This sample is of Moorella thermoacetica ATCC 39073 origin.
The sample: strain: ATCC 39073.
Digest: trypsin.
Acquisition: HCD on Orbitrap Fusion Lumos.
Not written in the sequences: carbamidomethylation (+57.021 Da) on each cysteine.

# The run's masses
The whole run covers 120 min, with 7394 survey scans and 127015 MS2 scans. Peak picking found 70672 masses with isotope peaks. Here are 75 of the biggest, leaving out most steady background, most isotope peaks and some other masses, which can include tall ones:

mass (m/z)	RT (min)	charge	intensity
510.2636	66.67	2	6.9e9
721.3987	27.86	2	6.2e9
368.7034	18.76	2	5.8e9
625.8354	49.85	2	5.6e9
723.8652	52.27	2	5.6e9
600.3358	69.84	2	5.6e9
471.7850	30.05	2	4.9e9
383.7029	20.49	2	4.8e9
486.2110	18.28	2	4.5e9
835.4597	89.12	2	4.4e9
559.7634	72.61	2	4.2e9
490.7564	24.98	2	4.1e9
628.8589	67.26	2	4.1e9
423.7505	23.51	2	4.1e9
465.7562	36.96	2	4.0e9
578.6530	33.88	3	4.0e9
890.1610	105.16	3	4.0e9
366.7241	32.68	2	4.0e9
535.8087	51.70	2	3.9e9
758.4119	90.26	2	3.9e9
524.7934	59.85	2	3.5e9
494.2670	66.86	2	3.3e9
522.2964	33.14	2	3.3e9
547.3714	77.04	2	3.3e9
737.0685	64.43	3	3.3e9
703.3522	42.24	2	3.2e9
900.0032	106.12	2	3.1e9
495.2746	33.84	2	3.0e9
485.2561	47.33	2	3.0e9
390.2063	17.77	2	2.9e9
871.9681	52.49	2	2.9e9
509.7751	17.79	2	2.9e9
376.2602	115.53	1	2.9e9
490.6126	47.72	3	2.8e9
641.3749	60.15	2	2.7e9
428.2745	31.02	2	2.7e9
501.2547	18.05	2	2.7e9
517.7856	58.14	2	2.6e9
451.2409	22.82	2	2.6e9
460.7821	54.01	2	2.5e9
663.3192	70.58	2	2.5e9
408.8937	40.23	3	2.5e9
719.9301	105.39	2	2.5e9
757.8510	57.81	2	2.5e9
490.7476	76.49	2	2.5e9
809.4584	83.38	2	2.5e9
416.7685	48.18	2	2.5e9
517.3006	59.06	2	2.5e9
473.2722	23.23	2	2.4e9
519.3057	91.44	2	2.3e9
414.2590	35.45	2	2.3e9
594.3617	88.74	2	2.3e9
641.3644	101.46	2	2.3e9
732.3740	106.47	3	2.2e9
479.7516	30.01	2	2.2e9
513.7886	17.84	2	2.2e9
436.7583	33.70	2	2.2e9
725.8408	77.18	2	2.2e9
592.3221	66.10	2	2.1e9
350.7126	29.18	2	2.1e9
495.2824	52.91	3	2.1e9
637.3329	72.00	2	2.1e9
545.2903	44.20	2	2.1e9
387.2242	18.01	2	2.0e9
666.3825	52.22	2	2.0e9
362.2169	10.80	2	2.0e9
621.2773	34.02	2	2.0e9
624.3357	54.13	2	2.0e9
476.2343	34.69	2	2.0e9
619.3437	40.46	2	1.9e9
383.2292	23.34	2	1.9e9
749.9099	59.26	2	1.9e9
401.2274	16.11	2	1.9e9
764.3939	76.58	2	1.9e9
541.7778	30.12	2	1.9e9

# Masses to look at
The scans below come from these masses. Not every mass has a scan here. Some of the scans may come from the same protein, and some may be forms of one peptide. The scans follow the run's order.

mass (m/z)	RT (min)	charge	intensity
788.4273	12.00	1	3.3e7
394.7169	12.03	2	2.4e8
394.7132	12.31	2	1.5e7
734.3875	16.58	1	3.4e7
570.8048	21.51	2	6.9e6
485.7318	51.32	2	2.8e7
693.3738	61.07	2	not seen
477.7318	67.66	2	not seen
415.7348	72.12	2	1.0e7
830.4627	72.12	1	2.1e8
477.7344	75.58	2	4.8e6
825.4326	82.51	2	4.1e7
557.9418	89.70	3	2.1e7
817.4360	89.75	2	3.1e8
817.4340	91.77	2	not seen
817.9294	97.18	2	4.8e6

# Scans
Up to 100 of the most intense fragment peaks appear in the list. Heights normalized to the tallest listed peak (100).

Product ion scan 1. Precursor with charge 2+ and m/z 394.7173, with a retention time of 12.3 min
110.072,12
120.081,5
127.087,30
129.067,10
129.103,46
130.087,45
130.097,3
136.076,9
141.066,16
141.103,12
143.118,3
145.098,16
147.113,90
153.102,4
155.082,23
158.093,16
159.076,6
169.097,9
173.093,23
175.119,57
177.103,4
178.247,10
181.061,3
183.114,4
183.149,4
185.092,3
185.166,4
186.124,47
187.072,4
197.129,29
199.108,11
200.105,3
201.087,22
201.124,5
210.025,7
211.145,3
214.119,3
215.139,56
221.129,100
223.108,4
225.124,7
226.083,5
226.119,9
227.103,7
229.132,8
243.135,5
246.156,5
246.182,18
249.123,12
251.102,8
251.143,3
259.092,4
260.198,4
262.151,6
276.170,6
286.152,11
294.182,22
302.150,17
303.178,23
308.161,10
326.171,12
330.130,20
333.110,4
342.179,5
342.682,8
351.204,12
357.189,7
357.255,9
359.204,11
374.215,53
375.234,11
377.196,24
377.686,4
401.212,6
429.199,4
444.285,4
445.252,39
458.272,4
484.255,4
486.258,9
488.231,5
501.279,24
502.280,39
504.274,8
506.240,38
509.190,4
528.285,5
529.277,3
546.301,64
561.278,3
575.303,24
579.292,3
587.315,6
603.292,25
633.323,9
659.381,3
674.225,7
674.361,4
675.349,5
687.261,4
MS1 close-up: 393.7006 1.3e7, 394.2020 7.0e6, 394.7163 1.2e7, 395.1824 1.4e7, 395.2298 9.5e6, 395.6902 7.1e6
Peak labels:
| m/z | ion |
|---|---|
| 175.119 | y1 +R |
| 246.156 | y2 +A |
| 303.178 | y3 +G |
| 374.215 | y4 +A |
| 445.252 | y5 +A |
| 546.301 | y6 +T |
| 659.381 | y7 +I |
| 243.135 | b2 +EI |
| 486.258 | b5 +TAA |
| 158.093 | y1-NH3 |
| 229.132 | y2-NH3 |
| 286.152 | y3-NH3 |
| 357.189 | y4-NH3 |
| 528.285 | y6-H2O |
| 529.277 | y6-NH3 |
| 225.124 | b2-H2O |
| 326.171 | b3-H2O |
| 215.139 | a2 |
| 200.105 | AAG internal |
Sequence: EITAAGAR - 99%

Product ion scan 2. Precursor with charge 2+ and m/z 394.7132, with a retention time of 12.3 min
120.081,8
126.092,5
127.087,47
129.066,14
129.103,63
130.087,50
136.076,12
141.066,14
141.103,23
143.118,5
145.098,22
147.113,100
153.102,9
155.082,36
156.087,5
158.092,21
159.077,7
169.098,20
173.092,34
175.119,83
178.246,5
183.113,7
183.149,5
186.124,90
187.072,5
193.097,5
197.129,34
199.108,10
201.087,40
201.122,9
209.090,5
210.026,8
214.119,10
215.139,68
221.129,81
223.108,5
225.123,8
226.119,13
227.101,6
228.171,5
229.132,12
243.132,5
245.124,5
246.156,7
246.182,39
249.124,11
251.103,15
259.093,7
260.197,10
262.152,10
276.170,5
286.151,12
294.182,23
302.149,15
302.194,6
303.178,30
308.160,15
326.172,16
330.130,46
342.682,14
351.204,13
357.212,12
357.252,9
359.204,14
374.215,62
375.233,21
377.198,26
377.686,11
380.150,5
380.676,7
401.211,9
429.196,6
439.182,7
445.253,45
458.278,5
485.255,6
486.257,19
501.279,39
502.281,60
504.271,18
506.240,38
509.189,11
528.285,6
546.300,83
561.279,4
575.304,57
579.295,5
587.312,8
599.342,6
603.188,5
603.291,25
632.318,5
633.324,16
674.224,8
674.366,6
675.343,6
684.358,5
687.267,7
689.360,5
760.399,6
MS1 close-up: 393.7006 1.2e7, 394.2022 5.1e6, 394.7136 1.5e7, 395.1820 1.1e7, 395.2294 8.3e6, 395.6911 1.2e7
Same precursor as scan 1 and at about the same time. Shared peaks include scan 1's b2, b5, y1, y2, y3, y4, y5 and y6.
Peak labels:
| m/z | ion |
|---|---|
| 175.119 | y1 +R |
| 246.156 | y2 +A |
| 303.178 | y3 +G |
| 374.215 | y4 +A |
| 445.253 | y5 +A |
| 546.300 | y6 +T |
| 243.132 | b2 +EI |
| 486.257 | b5 +TAA |
| 158.092 | y1-NH3 |
| 229.132 | y2-NH3 |
| 286.151 | y3-NH3 |
| 528.285 | y6-H2O |
| 225.123 | b2-H2O |
| 326.172 | b3-H2O |
| 215.139 | a2 |
| 357.212 | ITAA internal |
Sequence: EITAAGAR - 90%

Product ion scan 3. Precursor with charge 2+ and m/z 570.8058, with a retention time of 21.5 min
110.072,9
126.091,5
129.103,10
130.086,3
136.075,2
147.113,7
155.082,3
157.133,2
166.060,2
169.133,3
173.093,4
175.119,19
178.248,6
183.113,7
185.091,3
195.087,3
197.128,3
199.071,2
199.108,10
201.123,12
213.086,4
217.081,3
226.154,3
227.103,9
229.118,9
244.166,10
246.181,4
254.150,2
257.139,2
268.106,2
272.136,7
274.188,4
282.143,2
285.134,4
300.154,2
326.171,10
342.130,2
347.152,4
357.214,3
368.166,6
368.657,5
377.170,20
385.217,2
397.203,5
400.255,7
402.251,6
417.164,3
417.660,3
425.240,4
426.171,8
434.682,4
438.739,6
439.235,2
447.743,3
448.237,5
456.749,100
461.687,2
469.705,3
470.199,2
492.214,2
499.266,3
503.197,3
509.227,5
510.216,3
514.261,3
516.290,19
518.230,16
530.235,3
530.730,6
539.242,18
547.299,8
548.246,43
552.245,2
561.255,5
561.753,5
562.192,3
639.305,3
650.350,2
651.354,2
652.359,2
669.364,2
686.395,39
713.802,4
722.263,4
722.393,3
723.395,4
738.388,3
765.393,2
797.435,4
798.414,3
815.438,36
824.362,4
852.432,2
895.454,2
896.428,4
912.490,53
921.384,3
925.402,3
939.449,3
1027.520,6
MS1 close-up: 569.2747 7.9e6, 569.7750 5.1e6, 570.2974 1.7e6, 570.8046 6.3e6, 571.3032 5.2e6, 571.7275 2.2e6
Peak labels:
| m/z | ion |
|---|---|
| 175.119 | y1 +R |
| 274.188 | y2 +V |
| 516.290 | y4 +NQ |
| 686.395 | y5 +K[Acetyl] |
| 815.438 | y6 +E |
| 912.490 | y7 +P |
| 456.749 | y7++ |
| 1027.520 | y8 +D |
| 514.261 | y8++ |
| 229.118 | b2 +ID |
| 326.171 | b3 +P |
| 385.217 | y3-NH3 |
| 499.266 | y4-NH3 |
| 669.364 | y5-NH3 |
| 797.435 | y6-H2O |
| 798.414 | y6-NH3 |
| 447.743 | y7-H2O++ |
| 448.237 | y7-NH3++ |
| 201.123 | a2 |
| 185.091 | DP-CO internal |
| 199.108 | PE-CO internal |
| 213.086 | DP internal |
| 227.103 | PE internal |
| 282.143 | EK[Acetyl]-H2O internal |
| 300.154 | EK[Acetyl] internal |
| 342.130 | DPE internal |
| 126.091 | imm K(ac)-NH3 |
Sequence: IDPEK[Acetyl]NQVR - 90%

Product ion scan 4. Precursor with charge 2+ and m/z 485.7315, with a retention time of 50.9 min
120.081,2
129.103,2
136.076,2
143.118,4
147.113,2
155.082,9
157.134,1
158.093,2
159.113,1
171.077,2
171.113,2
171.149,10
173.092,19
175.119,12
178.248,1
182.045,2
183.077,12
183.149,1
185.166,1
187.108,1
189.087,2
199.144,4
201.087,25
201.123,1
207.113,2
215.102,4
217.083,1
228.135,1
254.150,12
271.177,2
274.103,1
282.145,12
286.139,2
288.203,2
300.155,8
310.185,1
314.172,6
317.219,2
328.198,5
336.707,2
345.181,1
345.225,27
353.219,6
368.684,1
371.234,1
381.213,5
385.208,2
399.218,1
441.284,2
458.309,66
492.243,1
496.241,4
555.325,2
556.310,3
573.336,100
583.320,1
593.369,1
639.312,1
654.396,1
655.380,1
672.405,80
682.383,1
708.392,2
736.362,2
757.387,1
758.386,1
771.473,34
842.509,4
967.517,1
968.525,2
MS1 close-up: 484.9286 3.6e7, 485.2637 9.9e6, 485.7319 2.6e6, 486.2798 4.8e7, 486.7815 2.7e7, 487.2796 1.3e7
Peak labels:
| m/z | ion |
|---|---|
| 147.113 | y1 +K |
| 317.219 | y3 +GI |
| 593.369 | y5 +YL |
| 708.392 | y6 +D |
| 129.103 | y1-H2O |
| 136.076 | imm Y |
Sequence: DM[Oxidation]DYLGIK - 90%
Likely co-fragmented peptide: EAVVDIGIR, charge 2, m/z 486.28; its peaks: y1 175.119, b2 201.087, y2 288.203, b3 300.155, y3 345.225, y4 458.309, y5 573.336, y6 672.405, y7 771.473, y8 842.509

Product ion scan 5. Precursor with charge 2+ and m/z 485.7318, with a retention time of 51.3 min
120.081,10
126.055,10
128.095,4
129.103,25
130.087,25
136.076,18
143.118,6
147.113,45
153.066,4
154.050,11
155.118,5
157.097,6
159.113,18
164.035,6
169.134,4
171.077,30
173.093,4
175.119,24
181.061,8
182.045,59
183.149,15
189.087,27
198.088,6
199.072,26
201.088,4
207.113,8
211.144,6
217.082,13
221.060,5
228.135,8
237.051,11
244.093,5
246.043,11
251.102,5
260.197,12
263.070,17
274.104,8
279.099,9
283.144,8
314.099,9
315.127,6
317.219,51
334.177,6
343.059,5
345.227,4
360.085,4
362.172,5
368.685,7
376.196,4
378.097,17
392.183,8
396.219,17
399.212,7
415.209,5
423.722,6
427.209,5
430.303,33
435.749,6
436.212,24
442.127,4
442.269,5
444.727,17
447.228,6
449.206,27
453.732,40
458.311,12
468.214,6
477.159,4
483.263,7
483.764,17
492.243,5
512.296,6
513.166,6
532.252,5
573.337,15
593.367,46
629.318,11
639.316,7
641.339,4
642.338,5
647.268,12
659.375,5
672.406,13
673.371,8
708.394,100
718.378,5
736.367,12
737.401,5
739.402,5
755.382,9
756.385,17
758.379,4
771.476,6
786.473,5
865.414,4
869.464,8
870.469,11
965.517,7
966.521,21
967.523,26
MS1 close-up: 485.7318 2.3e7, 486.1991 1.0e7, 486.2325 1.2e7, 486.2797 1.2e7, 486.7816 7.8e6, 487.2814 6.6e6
The same precursor as scan 4 and at about the same time. The peaks in common include scan 4's y1, y3, y5 and y6.
Peak labels:
| m/z | ion |
|---|---|
| 147.113 | y1 +K |
| 260.197 | y2 +I |
| 317.219 | y3 +G |
| 430.303 | y4 +L |
| 593.367 | y5 +Y |
| 708.394 | y6 +D |
| 263.070 | b2 +DM[Oxidation] |
| 378.097 | b3 +D |
| 129.103 | y1-H2O |
| 130.087 | y1-NH3 |
| 199.072 | b2-CH4SO |
| 314.099 | b3-CH4SO |
| 360.085 | b3-H2O |
| 477.159 | b4-CH4SO |
| 647.268 | b6-CH4SO |
| 453.732 | precursor-CH4SO++ |
| 334.177 | YLG internal |
| 392.183 | DYL internal |
| 449.206 | DYLG internal |
| 136.076 | imm Y |
Sequence: DM[Oxidation]DYLGIK - 99%
Likely co-fragmented peptide: SEGVIPLNELSHR, charge 3, m/z 484.26; its peaks: y1 175.119, b2 217.082, b3 274.104, y3 399.212, y4 512.296, y5 641.339, y6 755.382, y8 965.517

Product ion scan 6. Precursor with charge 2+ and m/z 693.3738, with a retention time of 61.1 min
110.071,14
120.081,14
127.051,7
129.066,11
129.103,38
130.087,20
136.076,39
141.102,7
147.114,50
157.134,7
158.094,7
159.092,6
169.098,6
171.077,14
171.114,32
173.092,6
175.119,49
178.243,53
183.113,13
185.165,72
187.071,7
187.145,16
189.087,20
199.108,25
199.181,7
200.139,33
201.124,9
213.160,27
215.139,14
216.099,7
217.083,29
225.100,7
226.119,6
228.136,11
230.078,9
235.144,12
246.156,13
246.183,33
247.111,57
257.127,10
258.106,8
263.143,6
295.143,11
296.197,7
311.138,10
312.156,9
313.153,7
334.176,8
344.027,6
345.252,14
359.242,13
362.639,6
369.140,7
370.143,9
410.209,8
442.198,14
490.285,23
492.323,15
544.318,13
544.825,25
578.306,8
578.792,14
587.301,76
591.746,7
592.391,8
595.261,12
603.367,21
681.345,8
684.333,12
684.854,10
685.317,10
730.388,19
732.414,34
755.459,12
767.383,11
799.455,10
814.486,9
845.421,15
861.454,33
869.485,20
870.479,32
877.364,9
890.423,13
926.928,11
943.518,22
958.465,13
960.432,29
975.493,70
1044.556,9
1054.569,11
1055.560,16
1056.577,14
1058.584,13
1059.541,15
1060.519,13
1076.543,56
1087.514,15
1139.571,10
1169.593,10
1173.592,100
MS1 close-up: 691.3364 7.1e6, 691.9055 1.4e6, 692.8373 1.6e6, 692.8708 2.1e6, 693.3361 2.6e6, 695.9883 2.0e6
Peak labels:
| m/z | ion |
|---|---|
| 175.119 | y1 +R |
| 246.156 | y2 +A |
| 359.242 | y3 +I |
| 490.285 | y4 +M |
| 603.367 | y5 +L |
| 732.414 | y6 +E |
| 861.454 | y7 +E |
| 975.493 | y8 +N |
| 1076.543 | y9 +T |
| 1173.592 | y10 +P |
| 587.301 | y10++ |
| 213.160 | b2 +VI |
| 158.094 | y1-NH3 |
| 958.465 | y8-NH3 |
| 578.792 | y10-NH3++ |
| 185.165 | a2 |
| 295.143 | PTN-H2O internal |
| 313.153 | PTN internal |
Sequence: VIPTNEELMIAR - 99%

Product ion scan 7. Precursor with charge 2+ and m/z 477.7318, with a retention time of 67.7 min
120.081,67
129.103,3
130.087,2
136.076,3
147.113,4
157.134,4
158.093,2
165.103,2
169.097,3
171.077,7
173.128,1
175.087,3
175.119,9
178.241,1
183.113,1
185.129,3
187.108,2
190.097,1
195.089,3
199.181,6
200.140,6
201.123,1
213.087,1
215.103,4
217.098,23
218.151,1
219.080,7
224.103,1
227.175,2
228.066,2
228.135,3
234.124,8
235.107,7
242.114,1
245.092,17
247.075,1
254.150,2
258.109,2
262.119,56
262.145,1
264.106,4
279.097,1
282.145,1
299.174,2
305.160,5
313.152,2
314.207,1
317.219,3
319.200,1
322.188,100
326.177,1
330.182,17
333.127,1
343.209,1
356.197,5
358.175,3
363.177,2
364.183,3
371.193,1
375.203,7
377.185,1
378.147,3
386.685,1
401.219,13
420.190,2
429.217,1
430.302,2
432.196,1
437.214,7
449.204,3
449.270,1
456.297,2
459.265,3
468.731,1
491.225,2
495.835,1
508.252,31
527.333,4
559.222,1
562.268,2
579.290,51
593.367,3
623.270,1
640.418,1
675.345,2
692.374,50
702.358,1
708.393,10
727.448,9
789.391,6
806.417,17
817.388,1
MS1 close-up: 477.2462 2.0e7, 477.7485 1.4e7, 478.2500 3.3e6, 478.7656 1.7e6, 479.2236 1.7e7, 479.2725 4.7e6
Compared with scan 4, the neutral mass is about 16.00 Da lighter. Shared peaks include that scan's y1, y3, y5 and y6.
Peak labels:
| m/z | ion |
|---|---|
| 147.113 | y1 +K |
| 317.219 | y3 +GI |
| 430.302 | y4 +L |
| 593.367 | y5 +Y |
| 708.393 | y6 +D |
| 247.075 | b2 +DM |
| 129.103 | y1-H2O |
| 130.087 | y1-NH3 |
| 219.080 | a2 |
| 468.731 | precursor-H2O++ |
| 136.076 | imm Y |
Sequence: DMDYLGIK - 90%
Likely co-fragmented peptide: FNLAADFR, charge 2, m/z 477.24; its peaks: y1 175.119, b2 262.119, y2 322.188, b3 375.203, y3 437.214, y4 508.252, y5 579.290, y6 692.374, y7 806.417

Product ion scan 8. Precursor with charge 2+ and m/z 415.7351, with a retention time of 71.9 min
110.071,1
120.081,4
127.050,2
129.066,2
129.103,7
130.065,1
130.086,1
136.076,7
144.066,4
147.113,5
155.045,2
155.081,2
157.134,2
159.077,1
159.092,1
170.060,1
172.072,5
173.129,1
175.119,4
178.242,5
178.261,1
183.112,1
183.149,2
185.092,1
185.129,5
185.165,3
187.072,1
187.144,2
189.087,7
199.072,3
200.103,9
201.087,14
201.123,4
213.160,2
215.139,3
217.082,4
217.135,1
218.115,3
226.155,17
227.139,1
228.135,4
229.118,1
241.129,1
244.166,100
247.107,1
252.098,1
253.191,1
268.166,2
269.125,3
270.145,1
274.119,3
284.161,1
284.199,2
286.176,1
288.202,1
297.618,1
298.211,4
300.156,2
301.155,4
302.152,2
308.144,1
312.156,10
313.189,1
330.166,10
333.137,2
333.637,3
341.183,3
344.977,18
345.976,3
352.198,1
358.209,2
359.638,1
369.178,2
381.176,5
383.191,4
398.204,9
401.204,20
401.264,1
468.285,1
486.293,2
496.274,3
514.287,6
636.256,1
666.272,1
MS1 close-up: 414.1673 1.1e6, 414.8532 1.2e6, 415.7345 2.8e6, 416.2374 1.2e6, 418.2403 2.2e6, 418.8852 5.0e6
Peak labels:
| m/z | ion |
|---|---|
| 218.115 | y2 +QA |
| 217.082 | b2 +DT |
| 330.166 | b3 +L |
| 401.204 | b4 +A |
| 514.287 | b5 +L |
| 200.103 | y2-H2O |
| 201.087 | y2-NH3 |
| 300.156 | y3-NH3 |
| 199.072 | b2-H2O |
| 312.156 | b3-H2O |
| 383.191 | b4-H2O |
| 496.274 | b5-H2O |
| 189.087 | a2 |
| 486.293 | a5 |
| 268.166 | TLA-H2O internal |
| 284.199 | ALV internal |
| 286.176 | TLA internal |
| 298.211 | LAL internal |
Sequence: DTLALVQA - 95%

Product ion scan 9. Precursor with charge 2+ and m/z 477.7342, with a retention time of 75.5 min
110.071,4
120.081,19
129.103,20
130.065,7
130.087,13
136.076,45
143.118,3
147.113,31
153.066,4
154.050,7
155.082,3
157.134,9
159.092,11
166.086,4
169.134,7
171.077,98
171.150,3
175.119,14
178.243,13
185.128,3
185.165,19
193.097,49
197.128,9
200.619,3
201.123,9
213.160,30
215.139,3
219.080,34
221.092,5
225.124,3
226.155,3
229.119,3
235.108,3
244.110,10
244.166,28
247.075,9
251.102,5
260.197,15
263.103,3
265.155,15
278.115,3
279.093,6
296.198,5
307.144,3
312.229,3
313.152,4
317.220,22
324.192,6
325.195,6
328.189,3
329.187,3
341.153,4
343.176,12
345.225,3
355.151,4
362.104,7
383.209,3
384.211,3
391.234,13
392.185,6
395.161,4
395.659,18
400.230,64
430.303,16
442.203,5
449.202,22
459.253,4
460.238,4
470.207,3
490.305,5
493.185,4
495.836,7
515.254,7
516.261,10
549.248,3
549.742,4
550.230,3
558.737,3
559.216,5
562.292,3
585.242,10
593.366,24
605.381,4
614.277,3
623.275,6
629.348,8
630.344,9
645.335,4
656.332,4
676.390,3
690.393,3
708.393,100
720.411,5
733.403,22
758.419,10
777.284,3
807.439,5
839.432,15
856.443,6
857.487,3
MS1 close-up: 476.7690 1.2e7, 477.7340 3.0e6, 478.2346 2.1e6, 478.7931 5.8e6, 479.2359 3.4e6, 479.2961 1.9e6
The same precursor as scan 7, but 8 min later. The peaks in common include that scan's b2, y1, y3, y4, y5 and y6.
Peak labels:
| m/z | ion |
|---|---|
| 147.113 | y1 +K |
| 260.197 | y2 +I |
| 317.220 | y3 +G |
| 430.303 | y4 +L |
| 593.366 | y5 +Y |
| 708.393 | y6 +D |
| 839.432 | y7 +M |
| 247.075 | b2 +DM |
| 362.104 | b3 +D |
| 129.103 | y1-H2O |
| 130.087 | y1-NH3 |
| 219.080 | a2 |
| 392.185 | DYL internal |
| 449.202 | DYLG internal |
| 136.076 | imm Y |
Sequence: DMDYLGIK - 99%

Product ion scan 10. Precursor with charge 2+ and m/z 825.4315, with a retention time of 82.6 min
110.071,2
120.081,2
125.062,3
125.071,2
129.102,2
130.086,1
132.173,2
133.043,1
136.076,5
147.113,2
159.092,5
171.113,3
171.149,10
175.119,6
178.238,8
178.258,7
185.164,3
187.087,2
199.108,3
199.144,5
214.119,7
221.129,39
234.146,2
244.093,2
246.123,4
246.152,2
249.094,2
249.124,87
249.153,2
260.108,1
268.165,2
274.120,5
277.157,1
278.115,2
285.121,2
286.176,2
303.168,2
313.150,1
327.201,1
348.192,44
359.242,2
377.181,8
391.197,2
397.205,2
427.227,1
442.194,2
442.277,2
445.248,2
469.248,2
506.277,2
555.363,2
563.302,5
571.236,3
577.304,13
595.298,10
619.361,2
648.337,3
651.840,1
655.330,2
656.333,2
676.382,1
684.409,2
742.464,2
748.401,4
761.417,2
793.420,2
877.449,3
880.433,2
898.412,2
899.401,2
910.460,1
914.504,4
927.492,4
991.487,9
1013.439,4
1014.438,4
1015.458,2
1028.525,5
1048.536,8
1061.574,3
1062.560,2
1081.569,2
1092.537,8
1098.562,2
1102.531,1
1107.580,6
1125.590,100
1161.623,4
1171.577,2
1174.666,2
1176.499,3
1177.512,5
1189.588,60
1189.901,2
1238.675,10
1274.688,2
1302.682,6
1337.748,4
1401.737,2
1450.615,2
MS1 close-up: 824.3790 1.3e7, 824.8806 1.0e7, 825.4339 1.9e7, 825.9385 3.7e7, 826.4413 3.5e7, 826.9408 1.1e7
Peak labels:
| m/z | ion |
|---|---|
| 175.119 | y1 +R |
| 359.242 | y3 +IA |
| 506.277 | y4 +M[Oxidation] |
| 619.361 | y5 +L |
| 748.401 | y6 +E |
| 877.449 | y7 +E |
| 991.487 | y8 +N |
| 1092.537 | y9 +T |
| 1189.588 | y10 +P |
| 595.298 | y10++ |
| 1302.682 | y11 +I |
| 651.840 | y11++ |
| 1401.737 | y12 +V |
| 249.124 | b2 +TF |
| 348.192 | b3 +V |
| 442.277 | y4-CH4SO |
| 555.363 | y5-CH4SO |
| 684.409 | y6-CH4SO |
| 927.492 | y8-CH4SO |
| 1125.590 | y10-CH4SO |
| 1171.577 | y10-H2O |
| 563.302 | y10-CH4SO++ |
| 1238.675 | y11-CH4SO |
| 1337.748 | y12-CH4SO |
| 221.129 | a2 |
| 171.113 | PT-CO internal |
| 199.108 | PT internal |
| 244.093 | NE internal |
| 313.150 | PTN internal |
| 442.194 | PTNE internal |
| 445.248 | LM[Oxidation]IA internal |
| 571.236 | PTNEE internal |
| 120.081 | imm F |
Sequence: TFVIPTNEELM[Oxidation]IAR - 99%

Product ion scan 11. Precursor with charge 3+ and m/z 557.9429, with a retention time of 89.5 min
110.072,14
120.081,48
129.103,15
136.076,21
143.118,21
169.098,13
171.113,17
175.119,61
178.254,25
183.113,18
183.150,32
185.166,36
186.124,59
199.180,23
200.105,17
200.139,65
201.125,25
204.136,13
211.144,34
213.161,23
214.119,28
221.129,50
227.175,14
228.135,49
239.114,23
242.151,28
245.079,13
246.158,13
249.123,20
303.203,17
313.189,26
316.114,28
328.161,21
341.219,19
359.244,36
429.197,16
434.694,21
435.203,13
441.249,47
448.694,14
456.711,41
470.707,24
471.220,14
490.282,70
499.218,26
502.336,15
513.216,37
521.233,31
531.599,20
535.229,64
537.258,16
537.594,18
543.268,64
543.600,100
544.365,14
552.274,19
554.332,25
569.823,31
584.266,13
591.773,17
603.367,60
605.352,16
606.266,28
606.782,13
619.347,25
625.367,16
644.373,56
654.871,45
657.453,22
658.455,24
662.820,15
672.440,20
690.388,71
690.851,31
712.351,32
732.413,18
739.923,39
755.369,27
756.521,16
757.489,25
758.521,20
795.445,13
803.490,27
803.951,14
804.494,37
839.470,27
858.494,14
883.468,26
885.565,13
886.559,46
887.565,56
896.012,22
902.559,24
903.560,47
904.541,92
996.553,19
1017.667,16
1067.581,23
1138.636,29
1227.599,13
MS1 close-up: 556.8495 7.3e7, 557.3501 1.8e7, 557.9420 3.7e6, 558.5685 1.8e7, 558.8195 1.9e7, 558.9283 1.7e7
Relative to scan 10, the neutral mass is about 21.96 Da heavier. Shared peaks include that scan's b2, y1 and y3. Moved by the same mass, divided by the ion's charge: that scan's y10++ to 606.266, y11++ to 662.820.
Peak labels:
| m/z | ion |
|---|---|
| 175.119 | y1 +R |
| 246.158 | y2 +A |
| 359.244 | y3 +I |
| 490.282 | y4 +M |
| 603.367 | y5 +L |
| 732.413 | y6 +E |
| 606.266 | y10++ |
| 662.820 | y11++ +I |
| 712.351 | y12++ +V |
| 249.123 | b2 +TF |
| 221.129 | a2 |
| 552.274 | precursor-NH3+++ |
| 120.081 | imm F |
Sequence: TFVIPTNEELMIAR + a calcium ion in place of two protons (+37.947 Da) (site open) - 90%

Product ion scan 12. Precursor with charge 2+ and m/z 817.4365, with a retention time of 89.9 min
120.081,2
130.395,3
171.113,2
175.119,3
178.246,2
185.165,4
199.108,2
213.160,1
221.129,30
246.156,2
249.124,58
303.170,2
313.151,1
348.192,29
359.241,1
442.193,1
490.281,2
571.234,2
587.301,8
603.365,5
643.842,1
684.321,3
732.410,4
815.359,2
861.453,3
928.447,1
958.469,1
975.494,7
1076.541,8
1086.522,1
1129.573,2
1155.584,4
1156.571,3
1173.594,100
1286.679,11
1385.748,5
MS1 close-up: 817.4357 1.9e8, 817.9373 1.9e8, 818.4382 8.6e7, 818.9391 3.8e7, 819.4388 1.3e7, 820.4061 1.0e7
Against scan 10, the neutral mass is about 15.99 Da lighter. The peaks in common include that scan's b2, b3, y1 and y3. Shifted by that mass: that scan's y4 to 490.281, y5 to 603.365, y6 to 732.410, y7 to 861.453, y8 to 975.494.
Peak labels:
| m/z | ion |
|---|---|
| 175.119 | y1 +R |
| 246.156 | y2 +A |
| 359.241 | y3 +I |
| 490.281 | y4 +M |
| 603.365 | y5 +L |
| 732.410 | y6 +E |
| 861.453 | y7 +E |
| 975.494 | y8 +N |
| 1076.541 | y9 +T |
| 1173.594 | y10 +P |
| 587.301 | y10++ |
| 1286.679 | y11 +I |
| 643.842 | y11++ |
| 1385.748 | y12 +V |
| 249.124 | b2 +TF |
| 348.192 | b3 +V |
| 958.469 | y8-NH3 |
| 1155.584 | y10-H2O |
| 1156.571 | y10-NH3 |
| 221.129 | a2 |
| 171.113 | PT-CO internal |
| 185.165 | VI-CO internal |
| 199.108 | PT internal |
| 213.160 | VI internal |
| 313.151 | PTN internal |
| 442.193 | PTNE internal |
| 571.234 | PTNEE internal |
| 684.321 | PTNEEL internal |
| 120.081 | imm F |
Sequence: TFVIPTNEELMIAR - 99%

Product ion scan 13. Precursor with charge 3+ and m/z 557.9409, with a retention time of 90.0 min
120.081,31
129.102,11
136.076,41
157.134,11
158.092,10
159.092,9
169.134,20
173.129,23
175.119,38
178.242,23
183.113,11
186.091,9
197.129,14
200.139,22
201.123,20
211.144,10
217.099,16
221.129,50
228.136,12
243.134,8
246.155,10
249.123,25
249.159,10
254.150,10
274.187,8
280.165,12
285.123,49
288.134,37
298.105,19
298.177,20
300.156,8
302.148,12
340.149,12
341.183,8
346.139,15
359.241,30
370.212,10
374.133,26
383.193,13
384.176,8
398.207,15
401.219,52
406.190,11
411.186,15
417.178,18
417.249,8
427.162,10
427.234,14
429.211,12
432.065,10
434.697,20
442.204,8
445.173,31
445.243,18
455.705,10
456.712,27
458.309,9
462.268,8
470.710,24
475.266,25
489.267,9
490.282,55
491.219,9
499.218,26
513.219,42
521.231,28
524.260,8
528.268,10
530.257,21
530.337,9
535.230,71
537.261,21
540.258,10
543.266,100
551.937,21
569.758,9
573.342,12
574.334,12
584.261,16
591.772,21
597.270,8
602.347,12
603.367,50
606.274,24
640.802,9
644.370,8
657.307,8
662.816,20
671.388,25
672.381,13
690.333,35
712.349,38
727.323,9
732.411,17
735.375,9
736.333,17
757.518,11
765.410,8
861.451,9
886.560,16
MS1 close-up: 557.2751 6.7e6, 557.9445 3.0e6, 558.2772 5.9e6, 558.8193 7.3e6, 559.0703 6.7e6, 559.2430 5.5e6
Same precursor as scan 11 and at about the same time. Recurring here: scan 11's y2, y3, y4, y5, y6, y10++, y11++ and y12++.
Peak labels:
| m/z | ion |
|---|---|
| 175.119 | y1 +R |
| 246.155 | y2 +A |
| 359.241 | y3 +I |
| 490.282 | y4 +M |
| 603.367 | y5 +L |
| 732.411 | y6 +E |
| 606.274 | y10++ |
| 662.816 | y11++ +I |
| 712.349 | y12++ +V |
| 524.260 | y13+++ +F |
| 249.123 | b2 +TF |
| 158.092 | y1-NH3 |
| 597.270 | y10-H2O++ |
| 221.129 | a2 |
| 551.937 | precursor-H2O+++ |
| 120.081 | imm F |
Sequence: TFVIPTNEELMIAR plus a calcium ion in place of two protons (+37.947 Da), site not determined - 90%

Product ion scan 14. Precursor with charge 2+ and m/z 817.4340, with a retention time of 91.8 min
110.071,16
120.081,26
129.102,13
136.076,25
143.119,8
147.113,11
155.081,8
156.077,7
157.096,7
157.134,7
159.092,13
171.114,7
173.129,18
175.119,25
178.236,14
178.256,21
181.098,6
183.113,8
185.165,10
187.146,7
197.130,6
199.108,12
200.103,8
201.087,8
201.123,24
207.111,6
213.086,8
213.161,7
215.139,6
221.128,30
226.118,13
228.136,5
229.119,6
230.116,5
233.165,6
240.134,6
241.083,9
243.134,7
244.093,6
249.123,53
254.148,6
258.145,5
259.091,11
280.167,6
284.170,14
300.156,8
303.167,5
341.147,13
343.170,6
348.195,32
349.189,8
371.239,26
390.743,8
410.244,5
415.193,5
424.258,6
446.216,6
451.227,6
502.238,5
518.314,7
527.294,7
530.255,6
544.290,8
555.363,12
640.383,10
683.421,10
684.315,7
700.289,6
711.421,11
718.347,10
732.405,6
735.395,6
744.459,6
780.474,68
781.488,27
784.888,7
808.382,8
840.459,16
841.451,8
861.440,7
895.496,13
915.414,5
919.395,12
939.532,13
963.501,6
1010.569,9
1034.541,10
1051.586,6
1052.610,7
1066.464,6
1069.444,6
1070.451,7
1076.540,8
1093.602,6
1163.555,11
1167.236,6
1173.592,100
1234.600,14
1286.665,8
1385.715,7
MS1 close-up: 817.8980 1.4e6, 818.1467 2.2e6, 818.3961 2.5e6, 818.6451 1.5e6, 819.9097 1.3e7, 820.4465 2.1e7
The same precursor as scan 12, but 2 min later. The peaks in common include scan 12's b2, b3, y1, y6, y7, y9, y10 and y11.
Peak labels:
| m/z | ion |
|---|---|
| 175.119 | y1 +R |
| 732.405 | y6 |
| 861.440 | y7 +E |
| 1076.540 | y9 +TN |
| 1173.592 | y10 +P |
| 1286.665 | y11 +I |
| 249.123 | b2 +TF |
| 348.195 | b3 +V |
| 530.255 | y9-NH3++ |
| 221.128 | a2 |
| 684.315 | PTNEEL internal |
| 120.081 | imm F |
Sequence: TFVIPTNEELMIAR - 99%

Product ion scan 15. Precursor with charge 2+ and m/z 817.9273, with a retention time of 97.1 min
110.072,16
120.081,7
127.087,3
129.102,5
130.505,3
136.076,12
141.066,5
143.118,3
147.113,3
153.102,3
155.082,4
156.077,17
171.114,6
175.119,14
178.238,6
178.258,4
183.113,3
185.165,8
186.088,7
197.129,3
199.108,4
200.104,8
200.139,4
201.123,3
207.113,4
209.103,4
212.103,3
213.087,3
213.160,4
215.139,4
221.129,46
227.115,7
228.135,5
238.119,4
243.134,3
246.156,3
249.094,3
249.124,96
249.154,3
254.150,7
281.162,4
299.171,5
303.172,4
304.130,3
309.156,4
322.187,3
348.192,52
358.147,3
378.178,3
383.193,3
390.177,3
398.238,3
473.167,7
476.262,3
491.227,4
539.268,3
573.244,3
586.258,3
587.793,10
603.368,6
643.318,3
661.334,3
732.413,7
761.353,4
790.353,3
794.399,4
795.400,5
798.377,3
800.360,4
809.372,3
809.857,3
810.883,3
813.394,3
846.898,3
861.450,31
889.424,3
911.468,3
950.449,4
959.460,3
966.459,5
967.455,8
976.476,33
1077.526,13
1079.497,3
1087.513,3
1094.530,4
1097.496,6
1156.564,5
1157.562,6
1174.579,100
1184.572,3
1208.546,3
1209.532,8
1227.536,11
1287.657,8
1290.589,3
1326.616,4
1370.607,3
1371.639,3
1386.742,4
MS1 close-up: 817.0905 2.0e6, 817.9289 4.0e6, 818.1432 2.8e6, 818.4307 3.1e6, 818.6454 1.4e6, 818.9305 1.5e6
Against scan 12, the neutral mass is about 0.98 Da heavier. Recurring here: that scan's b2, b3, y1, y2, y5, y6 and y7. Shifted by that mass, divided by the ion's charge: scan 12's y8 to 976.476, y9 to 1077.526, y10 to 1174.579, y10++ to 587.793, y11 to 1287.657.
Peak labels:
| m/z | ion |
|---|---|
| 175.119 | y1 +R |
| 246.156 | y2 +A |
| 603.368 | y5 +LMI |
| 732.413 | y6 +E |
| 861.450 | y7 +E |
| 976.476 | y8 +N[Deamidated] |
| 1077.526 | y9 +T |
| 539.268 | y9++ |
| 1174.579 | y10 +P |
| 587.793 | y10++ |
| 1287.657 | y11 +I |
| 1386.742 | y12 +V |
| 249.124 | b2 +TF |
| 348.192 | b3 +V |
| 959.460 | y8-NH3 |
| 1156.564 | y10-H2O |
| 1157.562 | y10-NH3 |
| 221.129 | a2 |
| 171.114 | PT-CO internal |
| 185.165 | VI-CO internal |
| 199.108 | PT internal |
| 213.160 | VI internal |
| 215.139 | EL-CO internal |
| 243.134 | EL internal |
| 120.081 | imm F |
Sequence: TFVIPTN[Deamidated]EELMIAR - 99%

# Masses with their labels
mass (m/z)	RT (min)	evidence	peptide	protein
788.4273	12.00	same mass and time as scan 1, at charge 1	EITAAGAR	ackA
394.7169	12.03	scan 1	EITAAGAR	ackA
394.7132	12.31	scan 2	EITAAGAR	ackA
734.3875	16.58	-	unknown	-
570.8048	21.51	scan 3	IDPEK[Acetyl]NQVR	ackA
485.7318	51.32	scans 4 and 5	DM[Oxidation]DYLGIK	ackA
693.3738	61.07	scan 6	VIPTNEELMIAR	ackA
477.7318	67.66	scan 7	DMDYLGIK	ackA
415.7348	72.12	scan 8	DTLALVQA	ackA
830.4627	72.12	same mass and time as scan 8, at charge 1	DTLALVQA	ackA
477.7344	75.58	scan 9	DMDYLGIK	ackA
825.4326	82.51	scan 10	TFVIPTNEELM[Oxidation]IAR	ackA
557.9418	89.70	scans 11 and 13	TFVIPTNEELMIAR, carrying a calcium ion in place of two protons (+37.947 Da) at an undetermined site	ackA
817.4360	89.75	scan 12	TFVIPTNEELMIAR	ackA
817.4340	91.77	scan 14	TFVIPTNEELMIAR	ackA
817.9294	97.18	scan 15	TFVIPTN[Deamidated]EELMIAR	ackA

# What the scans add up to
- Scans 1, 2, 3, 4, 5, 6, 7, 8, 9, 10, 11, 12, 13, 14 and 15: 6 peptides of Acetate kinase (ackA, Q2RJY3). These scans cover residues 345-361, 366-373 and 376-397 of its 397 residues.